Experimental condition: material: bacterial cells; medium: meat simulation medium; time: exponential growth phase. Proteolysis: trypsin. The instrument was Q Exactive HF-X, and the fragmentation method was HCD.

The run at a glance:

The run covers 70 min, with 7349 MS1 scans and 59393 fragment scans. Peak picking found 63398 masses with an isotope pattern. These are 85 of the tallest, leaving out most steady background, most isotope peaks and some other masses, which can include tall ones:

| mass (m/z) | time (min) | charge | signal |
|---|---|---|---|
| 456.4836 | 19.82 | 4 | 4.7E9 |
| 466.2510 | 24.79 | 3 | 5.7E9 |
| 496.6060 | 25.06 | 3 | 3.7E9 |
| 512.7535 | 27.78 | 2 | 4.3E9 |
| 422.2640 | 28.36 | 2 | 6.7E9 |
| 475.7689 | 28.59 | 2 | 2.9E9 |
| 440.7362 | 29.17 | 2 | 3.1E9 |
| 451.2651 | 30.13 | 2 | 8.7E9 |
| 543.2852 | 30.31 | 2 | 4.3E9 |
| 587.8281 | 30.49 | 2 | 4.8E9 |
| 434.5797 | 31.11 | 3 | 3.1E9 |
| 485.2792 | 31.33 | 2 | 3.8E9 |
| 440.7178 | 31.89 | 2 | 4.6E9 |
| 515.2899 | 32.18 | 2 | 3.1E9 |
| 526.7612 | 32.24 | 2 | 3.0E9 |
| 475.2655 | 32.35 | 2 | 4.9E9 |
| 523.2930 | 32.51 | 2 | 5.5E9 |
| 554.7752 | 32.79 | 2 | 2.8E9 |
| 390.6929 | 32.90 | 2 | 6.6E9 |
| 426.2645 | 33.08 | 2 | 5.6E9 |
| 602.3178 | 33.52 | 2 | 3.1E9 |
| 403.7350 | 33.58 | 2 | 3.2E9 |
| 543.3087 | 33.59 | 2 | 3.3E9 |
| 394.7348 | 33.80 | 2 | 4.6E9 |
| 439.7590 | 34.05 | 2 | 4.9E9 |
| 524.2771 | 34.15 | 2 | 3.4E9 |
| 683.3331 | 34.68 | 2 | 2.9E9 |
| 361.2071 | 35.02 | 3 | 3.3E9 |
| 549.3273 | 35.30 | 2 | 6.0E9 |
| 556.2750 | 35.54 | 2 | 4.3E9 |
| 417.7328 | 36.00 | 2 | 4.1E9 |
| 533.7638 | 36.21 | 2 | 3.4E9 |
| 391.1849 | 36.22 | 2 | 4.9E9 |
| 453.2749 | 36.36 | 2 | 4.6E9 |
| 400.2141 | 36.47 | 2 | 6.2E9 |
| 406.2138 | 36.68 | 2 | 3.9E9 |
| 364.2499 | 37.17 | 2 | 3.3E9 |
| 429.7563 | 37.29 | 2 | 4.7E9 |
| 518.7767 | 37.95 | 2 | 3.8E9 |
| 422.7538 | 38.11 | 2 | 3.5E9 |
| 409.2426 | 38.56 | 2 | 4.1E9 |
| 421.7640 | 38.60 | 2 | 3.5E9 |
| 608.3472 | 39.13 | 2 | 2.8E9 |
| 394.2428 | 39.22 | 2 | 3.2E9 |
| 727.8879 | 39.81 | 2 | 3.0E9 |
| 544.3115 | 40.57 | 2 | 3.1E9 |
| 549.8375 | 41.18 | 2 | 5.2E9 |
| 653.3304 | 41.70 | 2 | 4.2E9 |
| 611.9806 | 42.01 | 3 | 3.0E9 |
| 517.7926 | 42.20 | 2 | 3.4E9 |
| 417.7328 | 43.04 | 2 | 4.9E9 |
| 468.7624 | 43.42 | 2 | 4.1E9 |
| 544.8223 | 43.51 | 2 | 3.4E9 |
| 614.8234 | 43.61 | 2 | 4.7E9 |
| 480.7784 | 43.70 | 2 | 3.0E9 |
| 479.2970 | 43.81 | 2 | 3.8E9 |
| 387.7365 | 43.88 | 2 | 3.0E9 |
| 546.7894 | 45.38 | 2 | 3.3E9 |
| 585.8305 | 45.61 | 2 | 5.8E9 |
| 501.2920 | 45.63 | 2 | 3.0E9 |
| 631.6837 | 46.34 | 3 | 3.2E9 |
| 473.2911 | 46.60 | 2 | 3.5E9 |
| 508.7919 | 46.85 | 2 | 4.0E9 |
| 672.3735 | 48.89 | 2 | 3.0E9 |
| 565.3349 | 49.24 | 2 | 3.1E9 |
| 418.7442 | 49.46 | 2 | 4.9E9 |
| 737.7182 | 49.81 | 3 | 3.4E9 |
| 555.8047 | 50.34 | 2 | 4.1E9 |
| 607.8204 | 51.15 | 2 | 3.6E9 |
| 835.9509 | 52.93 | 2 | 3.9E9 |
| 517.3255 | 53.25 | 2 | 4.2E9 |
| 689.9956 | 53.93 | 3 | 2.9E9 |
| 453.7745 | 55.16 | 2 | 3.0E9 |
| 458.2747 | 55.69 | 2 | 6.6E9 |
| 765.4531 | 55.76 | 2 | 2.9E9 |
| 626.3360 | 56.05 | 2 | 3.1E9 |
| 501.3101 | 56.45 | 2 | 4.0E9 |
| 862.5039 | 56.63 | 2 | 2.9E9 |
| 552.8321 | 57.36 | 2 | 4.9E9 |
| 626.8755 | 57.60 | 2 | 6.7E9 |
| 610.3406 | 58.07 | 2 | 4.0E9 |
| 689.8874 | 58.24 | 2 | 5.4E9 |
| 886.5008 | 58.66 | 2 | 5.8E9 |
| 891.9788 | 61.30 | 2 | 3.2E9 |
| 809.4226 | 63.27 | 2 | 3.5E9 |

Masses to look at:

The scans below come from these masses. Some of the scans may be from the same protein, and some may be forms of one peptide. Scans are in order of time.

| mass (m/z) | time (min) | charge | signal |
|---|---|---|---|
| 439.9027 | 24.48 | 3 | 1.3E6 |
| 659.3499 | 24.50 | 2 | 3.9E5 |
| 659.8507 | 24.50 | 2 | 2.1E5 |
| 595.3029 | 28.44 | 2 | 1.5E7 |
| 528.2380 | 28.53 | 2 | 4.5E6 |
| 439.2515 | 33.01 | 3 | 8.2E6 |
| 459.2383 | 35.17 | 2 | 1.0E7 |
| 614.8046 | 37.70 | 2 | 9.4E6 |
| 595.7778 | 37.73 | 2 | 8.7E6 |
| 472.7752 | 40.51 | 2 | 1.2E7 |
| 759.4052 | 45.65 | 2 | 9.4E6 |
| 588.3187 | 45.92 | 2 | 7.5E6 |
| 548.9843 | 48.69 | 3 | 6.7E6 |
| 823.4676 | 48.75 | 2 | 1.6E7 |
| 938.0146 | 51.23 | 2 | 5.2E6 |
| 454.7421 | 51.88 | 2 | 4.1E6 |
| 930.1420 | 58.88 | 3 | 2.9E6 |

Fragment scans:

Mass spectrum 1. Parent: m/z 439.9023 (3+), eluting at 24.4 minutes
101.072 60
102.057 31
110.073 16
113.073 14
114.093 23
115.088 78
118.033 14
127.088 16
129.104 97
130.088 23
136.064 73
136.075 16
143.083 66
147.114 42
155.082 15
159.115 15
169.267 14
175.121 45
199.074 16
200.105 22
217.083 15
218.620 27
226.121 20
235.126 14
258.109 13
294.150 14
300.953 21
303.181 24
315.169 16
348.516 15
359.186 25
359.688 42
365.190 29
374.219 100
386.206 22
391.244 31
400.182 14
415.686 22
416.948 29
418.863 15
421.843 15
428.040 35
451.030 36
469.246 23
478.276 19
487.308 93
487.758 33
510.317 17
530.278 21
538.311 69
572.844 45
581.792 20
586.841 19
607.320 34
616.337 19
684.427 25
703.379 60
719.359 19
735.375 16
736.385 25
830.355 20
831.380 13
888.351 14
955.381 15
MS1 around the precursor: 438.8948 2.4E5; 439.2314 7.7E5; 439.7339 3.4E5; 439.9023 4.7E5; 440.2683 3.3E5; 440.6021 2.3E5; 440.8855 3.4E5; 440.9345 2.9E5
Peptide candidates:
1) KDAATQSELAQR	0.99
Annotation:
  101.072 Q immonium
  102.057 E immonium
  175.121 y1+
  226.121 b2-H2O+
  235.126 b5-H2O++
  258.109 DAA internal
  303.181 y2+
  315.169 b3+
  374.219 y3+
  386.206 b4+
  469.246 b5-H2O+
  487.308 y4+
  616.337 y5+
  703.379 y6+
  831.380 b8+
Apparently also in the isolation window: AAQELAM[+15.9949]K, 2+, precursor 439.23. Ions: b2+ 143.083, y1+ 147.114, y2+ 294.150, y3+ 365.190, y4+ 478.276, y5+ 607.320, y6+ 735.375

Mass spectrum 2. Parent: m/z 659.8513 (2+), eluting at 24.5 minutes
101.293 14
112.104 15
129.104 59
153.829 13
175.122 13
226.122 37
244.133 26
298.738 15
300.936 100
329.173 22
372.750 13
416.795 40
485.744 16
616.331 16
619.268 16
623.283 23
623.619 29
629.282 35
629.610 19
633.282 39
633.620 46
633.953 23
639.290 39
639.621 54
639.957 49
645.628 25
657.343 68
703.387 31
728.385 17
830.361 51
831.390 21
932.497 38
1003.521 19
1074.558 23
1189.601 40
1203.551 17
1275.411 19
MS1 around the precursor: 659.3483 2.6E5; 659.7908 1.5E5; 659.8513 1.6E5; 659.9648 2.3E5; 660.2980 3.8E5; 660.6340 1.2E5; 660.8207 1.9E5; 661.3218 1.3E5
Peptide candidates:
1) KDAATQSELAQR at M+1	0.99
Annotation:
  175.122 y1+
  226.122 b2-H2O+
  244.133 b2+
  703.387 y6+
  831.390 b8+
  932.497 y8+
  1003.521 y9+
  1074.558 y10+
  1189.601 y11+

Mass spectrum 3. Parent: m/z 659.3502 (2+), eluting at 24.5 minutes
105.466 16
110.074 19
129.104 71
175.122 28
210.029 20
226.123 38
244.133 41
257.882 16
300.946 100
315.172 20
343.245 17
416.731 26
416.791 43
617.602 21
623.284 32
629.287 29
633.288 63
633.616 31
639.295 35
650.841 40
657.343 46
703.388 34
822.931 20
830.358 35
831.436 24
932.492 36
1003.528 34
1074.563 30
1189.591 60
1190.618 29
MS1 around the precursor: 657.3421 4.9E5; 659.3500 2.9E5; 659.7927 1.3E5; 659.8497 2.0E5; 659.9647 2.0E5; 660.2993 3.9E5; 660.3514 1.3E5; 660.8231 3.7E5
Same neutral mass as scan 1, at another charge and at about the same time. The peaks in common include that scan's b3+, y1+ and y6+.
Peptide candidates:
1) KDAATQSELAQR	0.99
Annotation:
  175.122 y1+
  226.123 b2-H2O+
  244.133 b2+
  315.172 b3+
  650.841 parent-NH3++
  703.388 y6+
  831.436 y7+
  932.492 y8+
  1003.528 y9+
  1074.563 y10+
  1189.591 y11+

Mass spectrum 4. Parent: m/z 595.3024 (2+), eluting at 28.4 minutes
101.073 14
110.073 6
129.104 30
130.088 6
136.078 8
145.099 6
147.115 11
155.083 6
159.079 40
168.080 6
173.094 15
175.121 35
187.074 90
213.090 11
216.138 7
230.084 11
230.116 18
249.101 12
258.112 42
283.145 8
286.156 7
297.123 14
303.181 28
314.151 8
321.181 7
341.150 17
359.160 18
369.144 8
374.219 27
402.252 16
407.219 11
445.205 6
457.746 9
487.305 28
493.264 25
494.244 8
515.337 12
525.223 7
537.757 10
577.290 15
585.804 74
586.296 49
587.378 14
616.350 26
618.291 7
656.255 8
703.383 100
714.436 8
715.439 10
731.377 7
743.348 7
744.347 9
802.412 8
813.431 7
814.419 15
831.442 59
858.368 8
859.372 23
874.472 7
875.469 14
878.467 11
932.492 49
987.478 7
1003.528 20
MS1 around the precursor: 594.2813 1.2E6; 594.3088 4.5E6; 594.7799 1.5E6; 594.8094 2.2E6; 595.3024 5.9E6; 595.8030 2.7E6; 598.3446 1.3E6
Relative to scan 1, this peptide measures about 128.09 Da lighter. Recurring here: that scan's y1+, y2+, y3+, y4+, y5+ and y6+. Shifted by that mass: scan 1's b3+ to 187.074 (b2+ here), b4+ to 258.112 (b3+ here).
Peptide candidates:
1) DAATQSELAQR	0.99
Annotation:
  101.073 Q immonium
  145.099 AT-CO internal
  155.083 AT-H2O internal
  159.079 a2+
  173.094 AT internal
  175.121 y1+
  187.074 b2+
  230.116 a3+
  258.112 b3+
  286.156 y2-NH3+
  303.181 y2+
  341.150 b4-H2O+
  359.160 b4+
  374.219 y3+
  407.219 y7-H2O++
  457.746 y8-H2O++
  487.305 y4+
  493.264 y9-H2O++
  586.296 parent-H2O++
  616.350 y5+
  703.383 y6+
  813.431 y7-H2O+
  814.419 y7-NH3+
  831.442 y7+
  932.492 y8+
  1003.528 y9+

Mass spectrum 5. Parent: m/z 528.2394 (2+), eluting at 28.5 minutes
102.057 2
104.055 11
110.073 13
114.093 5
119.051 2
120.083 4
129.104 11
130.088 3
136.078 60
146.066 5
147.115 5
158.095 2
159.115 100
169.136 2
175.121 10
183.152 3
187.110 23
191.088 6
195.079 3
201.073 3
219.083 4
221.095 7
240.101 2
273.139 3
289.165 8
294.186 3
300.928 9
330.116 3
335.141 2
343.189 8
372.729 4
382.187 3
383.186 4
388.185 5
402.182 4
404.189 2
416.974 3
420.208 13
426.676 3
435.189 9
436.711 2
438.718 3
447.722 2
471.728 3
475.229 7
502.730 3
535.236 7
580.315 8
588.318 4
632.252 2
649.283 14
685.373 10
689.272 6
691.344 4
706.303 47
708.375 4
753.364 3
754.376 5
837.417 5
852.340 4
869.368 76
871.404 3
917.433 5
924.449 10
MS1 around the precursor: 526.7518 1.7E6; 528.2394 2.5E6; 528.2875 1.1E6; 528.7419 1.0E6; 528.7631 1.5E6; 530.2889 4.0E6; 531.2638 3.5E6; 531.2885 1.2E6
Peptide candidates:
1) SVYGNDMNR	0.99
Annotation:
  104.055 M immonium
  136.078 Y immonium
  158.095 y1-NH3+
  159.115 a2+
  175.121 y1+
  187.110 b2+
  221.095 YG internal
  289.165 y2+
  335.141 YGN internal
  420.208 y3+
  426.676 y7-NH3++
  435.189 y7++
  535.236 y4+
  632.252 y5-NH3+
  649.283 y5+
  689.272 y6-NH3+
  706.303 y6+
  852.340 y7-NH3+
  869.368 y7+
Apparently also in the isolation window: MSEQGTQFK, 2+, precursor 528.25. Ions: y1+ 147.115, b2+ 219.083, y2+ 294.186, y5+ 580.315, y6+ 708.375, y7+ 837.417, y8+ 924.449

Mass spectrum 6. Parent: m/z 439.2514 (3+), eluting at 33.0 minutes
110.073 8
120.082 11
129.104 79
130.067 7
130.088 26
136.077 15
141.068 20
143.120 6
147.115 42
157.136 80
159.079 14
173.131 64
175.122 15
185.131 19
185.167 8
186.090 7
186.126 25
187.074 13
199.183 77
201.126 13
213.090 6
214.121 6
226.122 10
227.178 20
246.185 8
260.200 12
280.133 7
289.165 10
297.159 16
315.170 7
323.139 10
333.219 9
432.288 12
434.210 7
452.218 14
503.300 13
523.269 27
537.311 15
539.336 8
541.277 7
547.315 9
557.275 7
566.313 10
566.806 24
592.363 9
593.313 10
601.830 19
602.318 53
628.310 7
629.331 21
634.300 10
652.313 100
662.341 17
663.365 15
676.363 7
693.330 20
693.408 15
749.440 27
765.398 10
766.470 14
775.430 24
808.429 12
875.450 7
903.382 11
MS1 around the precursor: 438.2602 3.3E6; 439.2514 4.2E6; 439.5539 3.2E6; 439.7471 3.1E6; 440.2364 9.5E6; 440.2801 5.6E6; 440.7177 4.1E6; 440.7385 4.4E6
Peptide candidates:
1) LANNKLDDVSVK	0.99
Annotation:
  129.104 y1-H2O+
  130.088 y1-NH3+
  147.115 y1+
  157.136 a2+
  185.131 b2+
  246.185 y2+
  333.219 y3+
  432.288 y4+
  547.315 y5+
  566.313 y10++
  593.313 y11-NH3++
  601.830 y11++
  662.341 y6+
  775.430 y7+

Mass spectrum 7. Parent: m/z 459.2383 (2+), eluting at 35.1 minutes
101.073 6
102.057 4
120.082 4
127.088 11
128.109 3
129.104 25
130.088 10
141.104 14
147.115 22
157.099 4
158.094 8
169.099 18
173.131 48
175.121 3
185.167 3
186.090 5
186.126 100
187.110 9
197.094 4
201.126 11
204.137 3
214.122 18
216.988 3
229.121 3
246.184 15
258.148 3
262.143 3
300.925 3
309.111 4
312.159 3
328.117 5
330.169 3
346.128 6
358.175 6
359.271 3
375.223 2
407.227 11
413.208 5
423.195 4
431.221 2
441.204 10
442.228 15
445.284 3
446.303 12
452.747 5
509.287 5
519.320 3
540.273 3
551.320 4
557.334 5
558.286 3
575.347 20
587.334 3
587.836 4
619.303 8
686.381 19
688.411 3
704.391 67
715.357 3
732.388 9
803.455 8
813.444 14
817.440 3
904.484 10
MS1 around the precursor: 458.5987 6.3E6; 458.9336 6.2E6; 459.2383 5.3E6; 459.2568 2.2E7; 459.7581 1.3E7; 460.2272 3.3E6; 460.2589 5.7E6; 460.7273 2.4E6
Peptide candidates:
1) NAIDEIDK	0.90
Annotation:
  102.057 E immonium
  129.104 y1-H2O+
  130.088 y1-NH3+
  147.115 y1+
  158.094 a2+
  186.090 b2+
  262.143 y2+
  619.303 y5+
  715.357 y6-NH3+
  732.388 y6+
Apparently also in the isolation window: TVGVISEDKIQGK, 3+, precursor 458.60. Ions: b2+ 201.126, y2+ 204.137, b3+ 258.148, y4+ 445.284, b6+ 557.334, b7+ 686.381, y6+ 688.411, y8+ 904.484

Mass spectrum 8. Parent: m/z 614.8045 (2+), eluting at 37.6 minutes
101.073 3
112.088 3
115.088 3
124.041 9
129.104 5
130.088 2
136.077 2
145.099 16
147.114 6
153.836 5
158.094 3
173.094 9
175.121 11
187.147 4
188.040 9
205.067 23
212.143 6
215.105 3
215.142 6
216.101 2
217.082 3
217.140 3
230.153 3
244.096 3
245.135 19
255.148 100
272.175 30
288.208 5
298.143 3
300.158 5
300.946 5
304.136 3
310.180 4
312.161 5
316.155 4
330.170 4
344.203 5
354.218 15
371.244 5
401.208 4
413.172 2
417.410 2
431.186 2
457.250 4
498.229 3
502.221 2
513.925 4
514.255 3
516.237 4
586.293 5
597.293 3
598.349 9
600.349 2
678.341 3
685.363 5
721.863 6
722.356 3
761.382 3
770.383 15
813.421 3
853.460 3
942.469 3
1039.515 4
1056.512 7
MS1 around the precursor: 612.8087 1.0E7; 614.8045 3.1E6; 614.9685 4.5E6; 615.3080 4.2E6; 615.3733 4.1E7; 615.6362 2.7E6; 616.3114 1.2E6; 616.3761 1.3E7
Peptide candidates:
1) TANEQVEFYK	0.90
Annotation:
  101.073 Q immonium
  129.104 y1-H2O+
  130.088 y1-NH3+
  136.077 Y immonium
  145.099 a2+
  147.114 y1+
  173.094 b2+
  310.180 y2+
  457.250 y3+
  586.293 y4+
  685.363 y5+
  813.421 y6+
  942.469 y7+
  1056.512 y8+

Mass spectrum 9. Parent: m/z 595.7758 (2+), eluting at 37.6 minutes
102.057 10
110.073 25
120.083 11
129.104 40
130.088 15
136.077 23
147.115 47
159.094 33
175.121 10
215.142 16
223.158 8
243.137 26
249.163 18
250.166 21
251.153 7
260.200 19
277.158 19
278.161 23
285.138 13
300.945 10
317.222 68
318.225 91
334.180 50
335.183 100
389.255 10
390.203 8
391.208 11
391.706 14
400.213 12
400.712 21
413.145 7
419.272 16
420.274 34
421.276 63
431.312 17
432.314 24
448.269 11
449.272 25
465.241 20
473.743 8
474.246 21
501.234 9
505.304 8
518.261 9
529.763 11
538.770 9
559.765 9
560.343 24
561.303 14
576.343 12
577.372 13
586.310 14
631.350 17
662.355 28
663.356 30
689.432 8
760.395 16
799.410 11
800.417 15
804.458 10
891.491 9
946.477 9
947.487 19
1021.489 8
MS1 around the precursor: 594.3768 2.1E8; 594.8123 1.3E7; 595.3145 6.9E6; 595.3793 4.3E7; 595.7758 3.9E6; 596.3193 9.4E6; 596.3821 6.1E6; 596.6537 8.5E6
Peptide candidates:
1) EDWELQQDK	0.90
Annotation:
  102.057 a1+
  129.104 y1-H2O+
  130.088 y1-NH3+
  147.115 y1+
  159.094 W immonium
  390.203 y3+
  473.743 y7++
  501.234 y4-NH3+
  518.261 y4+
  631.350 y5+
  760.395 y6+
  946.477 y7+
Apparently also in the isolation window: HIVTTENTSDLATSVAK, 3+, precursor 596.32. Ions: b2+ 251.153, y3+ 317.222, y5+ 505.304, y6+ 576.343, y7+ 689.432, y8+ 804.458, y9+ 891.491

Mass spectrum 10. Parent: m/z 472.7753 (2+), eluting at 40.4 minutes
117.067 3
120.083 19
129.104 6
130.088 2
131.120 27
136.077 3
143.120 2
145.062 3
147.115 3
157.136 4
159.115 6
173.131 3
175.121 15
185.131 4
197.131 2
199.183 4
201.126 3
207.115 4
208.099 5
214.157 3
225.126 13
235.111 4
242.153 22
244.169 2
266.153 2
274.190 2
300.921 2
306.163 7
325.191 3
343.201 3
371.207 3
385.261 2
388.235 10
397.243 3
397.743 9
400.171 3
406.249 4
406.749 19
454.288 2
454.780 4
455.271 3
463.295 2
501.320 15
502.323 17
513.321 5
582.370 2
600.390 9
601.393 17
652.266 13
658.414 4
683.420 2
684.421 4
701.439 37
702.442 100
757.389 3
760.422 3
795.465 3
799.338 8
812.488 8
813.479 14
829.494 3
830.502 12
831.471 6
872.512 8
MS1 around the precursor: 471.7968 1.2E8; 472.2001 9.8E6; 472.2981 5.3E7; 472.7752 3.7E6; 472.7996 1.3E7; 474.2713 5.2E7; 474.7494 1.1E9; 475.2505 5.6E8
Peptide candidates:
1) IAEILEEK	0.80
Annotation:
  129.104 y1-H2O+
  130.088 y1-NH3+
  147.115 y1+
  157.136 a2+
  185.131 b2+
  760.422 y6+

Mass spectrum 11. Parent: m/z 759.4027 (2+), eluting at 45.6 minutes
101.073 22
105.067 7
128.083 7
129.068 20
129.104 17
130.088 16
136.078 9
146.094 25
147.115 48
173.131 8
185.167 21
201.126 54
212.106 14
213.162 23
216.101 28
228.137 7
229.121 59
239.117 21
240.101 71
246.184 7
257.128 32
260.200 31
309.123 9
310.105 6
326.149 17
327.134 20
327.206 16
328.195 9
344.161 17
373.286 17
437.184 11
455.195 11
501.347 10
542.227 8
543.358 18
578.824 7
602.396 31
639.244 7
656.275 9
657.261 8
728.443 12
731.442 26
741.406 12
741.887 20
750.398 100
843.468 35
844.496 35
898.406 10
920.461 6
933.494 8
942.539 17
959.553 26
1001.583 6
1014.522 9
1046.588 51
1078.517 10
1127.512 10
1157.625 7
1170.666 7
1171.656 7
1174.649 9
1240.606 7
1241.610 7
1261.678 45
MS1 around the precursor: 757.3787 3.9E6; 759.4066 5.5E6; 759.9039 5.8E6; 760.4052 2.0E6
Peptide candidates:
1) QQSQSDLETQLLK	0.99
Annotation:
  101.073 a1+
  129.104 y1-H2O+
  130.088 y1-NH3+
  147.115 y1+
  201.126 DL-CO internal
  216.101 QS internal
  229.121 DL internal
  239.117 b2-H2O+
  240.101 b2-NH3+
  257.128 b2+
  260.200 y2+
  326.149 b3-H2O+
  327.134 b3-NH3+
  344.161 b3+
  373.286 y3+
  455.195 b4-NH3+
  501.347 y4+
  542.227 b5-NH3+
  578.824 y10-H2O++
  602.396 y5+
  656.275 b6-H2O+
  657.261 b6-NH3+
  731.442 y6+
  750.398 parent-H2O++
  898.406 b8-H2O+
  959.553 y8+
  1046.588 y9+
  1127.512 b10-H2O+
  1157.625 y10-NH3+
  1174.649 y10+
  1240.606 b11-H2O+
  1241.610 b11-H2O+ isotope
  1261.678 y11+

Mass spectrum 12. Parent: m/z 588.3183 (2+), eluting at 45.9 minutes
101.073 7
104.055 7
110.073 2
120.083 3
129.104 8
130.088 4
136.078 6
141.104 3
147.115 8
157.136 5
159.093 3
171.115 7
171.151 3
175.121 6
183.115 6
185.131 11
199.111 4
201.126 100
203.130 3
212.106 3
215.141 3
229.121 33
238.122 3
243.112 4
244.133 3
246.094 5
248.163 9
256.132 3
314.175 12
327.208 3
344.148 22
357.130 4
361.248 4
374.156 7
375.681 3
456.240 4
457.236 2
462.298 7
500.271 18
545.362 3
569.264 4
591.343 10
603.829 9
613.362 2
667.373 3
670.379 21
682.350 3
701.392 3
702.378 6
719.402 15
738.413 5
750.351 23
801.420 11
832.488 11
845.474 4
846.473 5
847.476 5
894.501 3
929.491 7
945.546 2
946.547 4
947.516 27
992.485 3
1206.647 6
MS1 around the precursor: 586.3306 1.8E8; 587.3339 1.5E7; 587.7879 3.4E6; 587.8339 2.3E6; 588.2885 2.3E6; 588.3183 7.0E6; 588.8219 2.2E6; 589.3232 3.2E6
Peptide candidates:
1) DLDLQETITK	0.99
Annotation:
  101.073 Q immonium
  129.104 y1-H2O+
  130.088 y1-NH3+
  147.115 y1+
  201.126 a2+
  215.141 TI internal
  229.121 b2+
  248.163 y2+
  344.148 b3+
  361.248 y3+
  457.236 b4+
  462.298 y4+
  591.343 y5+
  701.392 y6-H2O+
  702.378 y6-NH3+
  719.402 y6+
  832.488 y7+
  947.516 y8+

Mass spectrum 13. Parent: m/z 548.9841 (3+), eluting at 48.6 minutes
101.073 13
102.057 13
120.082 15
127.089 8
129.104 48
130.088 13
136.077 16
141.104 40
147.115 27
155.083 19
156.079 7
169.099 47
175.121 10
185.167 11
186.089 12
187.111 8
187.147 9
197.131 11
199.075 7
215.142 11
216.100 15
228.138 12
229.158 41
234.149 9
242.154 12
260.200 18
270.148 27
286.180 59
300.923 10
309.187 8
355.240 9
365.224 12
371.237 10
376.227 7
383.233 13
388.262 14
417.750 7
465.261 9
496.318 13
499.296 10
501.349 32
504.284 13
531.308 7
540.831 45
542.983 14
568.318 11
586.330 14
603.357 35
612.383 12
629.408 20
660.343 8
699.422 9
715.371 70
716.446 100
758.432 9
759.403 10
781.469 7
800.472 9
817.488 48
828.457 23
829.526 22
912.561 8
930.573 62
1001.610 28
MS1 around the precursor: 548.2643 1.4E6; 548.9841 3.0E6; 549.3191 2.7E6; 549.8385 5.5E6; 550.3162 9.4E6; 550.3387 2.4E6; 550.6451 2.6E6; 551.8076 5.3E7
Peptide candidates:
1) KQELSELTSQLQLK	0.99
Annotation:
  101.073 Q immonium
  102.057 E immonium
  120.082 b2-H2O++
  129.104 y1-H2O+
  130.088 y1-NH3+
  147.115 y1+
  260.200 y2+
  355.240 LQL internal
  371.237 y3-NH3+
  388.262 y3+
  465.261 b8++
  499.296 b4+
  501.349 y4+
  542.983 parent-H2O+++
  568.318 b5-H2O+
  586.330 b5+
  612.383 y5-NH3+
  629.408 y5+
  715.371 b6+
  716.446 y6+
  817.488 y7+
  828.457 b7+
  912.561 y8-H2O+
  930.573 y8+

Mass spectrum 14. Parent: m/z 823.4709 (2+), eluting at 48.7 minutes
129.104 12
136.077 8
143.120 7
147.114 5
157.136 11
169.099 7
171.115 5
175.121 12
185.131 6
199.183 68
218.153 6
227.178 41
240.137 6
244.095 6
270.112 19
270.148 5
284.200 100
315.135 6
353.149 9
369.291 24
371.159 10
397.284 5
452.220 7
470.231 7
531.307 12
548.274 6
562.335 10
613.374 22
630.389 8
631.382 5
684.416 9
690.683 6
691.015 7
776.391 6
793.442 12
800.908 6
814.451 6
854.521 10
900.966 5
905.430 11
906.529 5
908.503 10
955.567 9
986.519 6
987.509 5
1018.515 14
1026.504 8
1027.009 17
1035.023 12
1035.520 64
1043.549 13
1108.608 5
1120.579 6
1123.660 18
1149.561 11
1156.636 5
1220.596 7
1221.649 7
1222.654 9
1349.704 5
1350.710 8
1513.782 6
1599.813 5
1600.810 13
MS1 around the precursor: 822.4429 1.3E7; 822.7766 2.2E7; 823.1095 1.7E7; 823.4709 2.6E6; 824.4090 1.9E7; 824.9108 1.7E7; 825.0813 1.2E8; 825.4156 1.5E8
Peptide candidates:
1) KQELSELTSQLQLK at M+1	0.40
Annotation:
  129.104 y1-H2O+
  147.114 y1+
  240.137 b2-NH3+
  814.451 parent-NH3++

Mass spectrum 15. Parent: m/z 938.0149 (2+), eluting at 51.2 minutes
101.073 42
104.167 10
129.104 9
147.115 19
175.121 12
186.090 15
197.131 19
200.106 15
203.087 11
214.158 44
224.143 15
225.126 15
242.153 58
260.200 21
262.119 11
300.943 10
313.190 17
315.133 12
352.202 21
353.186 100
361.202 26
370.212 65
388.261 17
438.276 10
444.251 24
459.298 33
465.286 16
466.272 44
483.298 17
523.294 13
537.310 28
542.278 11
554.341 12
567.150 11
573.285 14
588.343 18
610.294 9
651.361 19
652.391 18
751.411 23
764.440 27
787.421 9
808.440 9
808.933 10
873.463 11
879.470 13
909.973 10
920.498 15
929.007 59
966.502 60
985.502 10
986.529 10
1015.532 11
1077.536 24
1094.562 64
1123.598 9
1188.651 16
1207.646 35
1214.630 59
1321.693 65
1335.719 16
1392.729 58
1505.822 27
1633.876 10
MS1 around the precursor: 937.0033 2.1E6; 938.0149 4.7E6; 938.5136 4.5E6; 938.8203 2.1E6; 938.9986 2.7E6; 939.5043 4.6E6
Peptide candidates:
1) QLQLANIQSQYEAQLK	0.99
Annotation:
  101.073 a1+
  129.104 y1-H2O+
  147.115 y1+
  186.090 AN internal
  200.106 AQ internal
  214.158 a2+
  224.143 b2-H2O+
  225.126 b2-NH3+
  242.153 b2+
  260.200 y2+
  313.190 QLA internal
  352.202 b3-H2O+
  353.186 b3-NH3+
  370.212 b3+
  388.261 y3+
  459.298 y4+
  465.286 b4-H2O+
  466.272 b4-NH3+
  483.298 b4+
  537.310 b5-NH3+
  554.341 b5+
  588.343 y5+
  651.361 b6-NH3+
  751.411 y6+
  764.440 b7-NH3+
  808.440 y14-H2O++
  808.933 y14-NH3++
  879.470 y7+
  929.007 parent-H2O++
  966.502 y8+
  1077.536 y9-NH3+
  1094.562 y9+
  1207.646 y10+
  1321.693 y11+
  1392.729 y12+
  1505.822 y13+
  1633.876 y14+

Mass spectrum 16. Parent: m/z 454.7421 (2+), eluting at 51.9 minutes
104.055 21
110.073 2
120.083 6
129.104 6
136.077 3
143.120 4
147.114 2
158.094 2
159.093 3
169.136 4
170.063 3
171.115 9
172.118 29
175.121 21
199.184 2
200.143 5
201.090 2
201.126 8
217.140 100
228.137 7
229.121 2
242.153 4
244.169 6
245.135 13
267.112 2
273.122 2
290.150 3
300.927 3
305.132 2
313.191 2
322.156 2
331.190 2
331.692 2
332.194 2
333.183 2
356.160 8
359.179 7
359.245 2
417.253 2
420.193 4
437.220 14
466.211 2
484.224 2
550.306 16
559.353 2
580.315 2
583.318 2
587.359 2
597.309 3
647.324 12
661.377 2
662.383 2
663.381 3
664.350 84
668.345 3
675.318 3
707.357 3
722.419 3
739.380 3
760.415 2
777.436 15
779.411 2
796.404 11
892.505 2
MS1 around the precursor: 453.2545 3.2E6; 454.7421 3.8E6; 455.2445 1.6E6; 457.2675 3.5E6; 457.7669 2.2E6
Peptide candidates:
1) MINLFDR	0.99
Annotation:
  104.055 M immonium
  120.083 F immonium
  158.094 y1-NH3+
  175.121 y1+
  200.143 IN-CO internal
  217.140 a2+
  228.137 IN internal
  245.135 b2+
  273.122 y2-NH3+
  290.150 y2+
  359.179 b3+
  420.193 y3-NH3+
  437.220 y3+
  550.306 y4+
  647.324 y5-NH3+
  664.350 y5+
  760.415 y6-NH3+
  777.436 y6+

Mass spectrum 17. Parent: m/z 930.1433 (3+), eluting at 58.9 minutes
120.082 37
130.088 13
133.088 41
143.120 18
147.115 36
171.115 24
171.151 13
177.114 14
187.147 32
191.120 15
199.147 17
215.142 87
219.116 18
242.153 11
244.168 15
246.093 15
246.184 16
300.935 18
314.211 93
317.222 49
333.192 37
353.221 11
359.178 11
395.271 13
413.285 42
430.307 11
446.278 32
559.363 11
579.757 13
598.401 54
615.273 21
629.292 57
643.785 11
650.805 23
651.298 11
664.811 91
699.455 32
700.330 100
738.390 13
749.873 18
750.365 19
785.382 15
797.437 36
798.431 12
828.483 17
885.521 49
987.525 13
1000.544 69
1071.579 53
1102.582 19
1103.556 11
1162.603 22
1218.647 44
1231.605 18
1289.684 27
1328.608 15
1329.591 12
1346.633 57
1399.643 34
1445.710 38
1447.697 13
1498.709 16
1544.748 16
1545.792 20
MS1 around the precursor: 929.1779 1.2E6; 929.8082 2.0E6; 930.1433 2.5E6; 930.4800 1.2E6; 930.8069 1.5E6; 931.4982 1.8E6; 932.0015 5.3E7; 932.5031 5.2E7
Peptide candidates: no reliable match

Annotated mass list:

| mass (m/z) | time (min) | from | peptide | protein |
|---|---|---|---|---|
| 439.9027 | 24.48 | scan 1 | KDAATQSELAQR | DUF2130 domain-containing protein (A0AB35G1K9) |
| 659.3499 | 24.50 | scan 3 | KDAATQSELAQR | DUF2130 domain-containing protein (A0AB35G1K9) |
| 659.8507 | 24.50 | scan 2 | KDAATQSELAQR at M+1 | DUF2130 domain-containing protein (A0AB35G1K9) |
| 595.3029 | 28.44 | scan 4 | DAATQSELAQR | DUF2130 domain-containing protein (A0AB35G1K9) |
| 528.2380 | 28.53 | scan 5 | SVYGNDMNR | gtfB |
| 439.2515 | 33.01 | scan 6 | LANNKLDDVSVK | DUF2130 domain-containing protein (A0AB35G1K9) |
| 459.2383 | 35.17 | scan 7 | NAIDEIDK | DUF2130 domain-containing protein (A0AB35G1K9) |
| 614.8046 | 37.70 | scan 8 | TANEQVEFYK | DUF2130 domain-containing protein (A0AB35G1K9) |
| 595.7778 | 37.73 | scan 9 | EDWELQQDK | DUF2130 domain-containing protein (A0AB35G1K9) |
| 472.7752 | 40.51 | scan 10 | IAEILEEK (uncertain) | DUF2130 domain-containing protein (A0AB35G1K9), if the peptide is right |
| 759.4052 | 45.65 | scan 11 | QQSQSDLETQLLK | DUF2130 domain-containing protein (A0AB35G1K9) |
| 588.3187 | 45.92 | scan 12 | DLDLQETITK | DUF2130 domain-containing protein (A0AB35G1K9) |
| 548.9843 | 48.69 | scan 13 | KQELSELTSQLQLK | DUF2130 domain-containing protein (A0AB35G1K9) |
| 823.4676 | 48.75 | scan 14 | KQELSELTSQLQLK at M+1 (only a guess) | DUF2130 domain-containing protein (A0AB35G1K9), if the peptide is right |
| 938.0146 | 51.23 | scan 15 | QLQLANIQSQYEAQLK | DUF2130 domain-containing protein (A0AB35G1K9) |
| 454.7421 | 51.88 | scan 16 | MINLFDR | gtfB |
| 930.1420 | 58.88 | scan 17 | unassigned | - |

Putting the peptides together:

- Scans 1, 2, 3, 4, 6, 7, 8, 9, 11, 12, 13 and 15: 10 peptides of DUF2130 domain-containing protein (KII88_09170, A0AB35G1K9). These scans cover residues 56-64, 118-127, 144-182, 187-212, 405-412 and 433-444 of its 466 residues. Scans 10 and 14 may belong here too.
- Scans 5 and 16: 2 peptides of UDP-N-acetylglucosamine--peptide N-acetylglucosaminyltransferase stabilizing protein GtfB (gtfB, A0ABM9V662). These scans cover residues 1-7 and 186-194 of its 442 residues.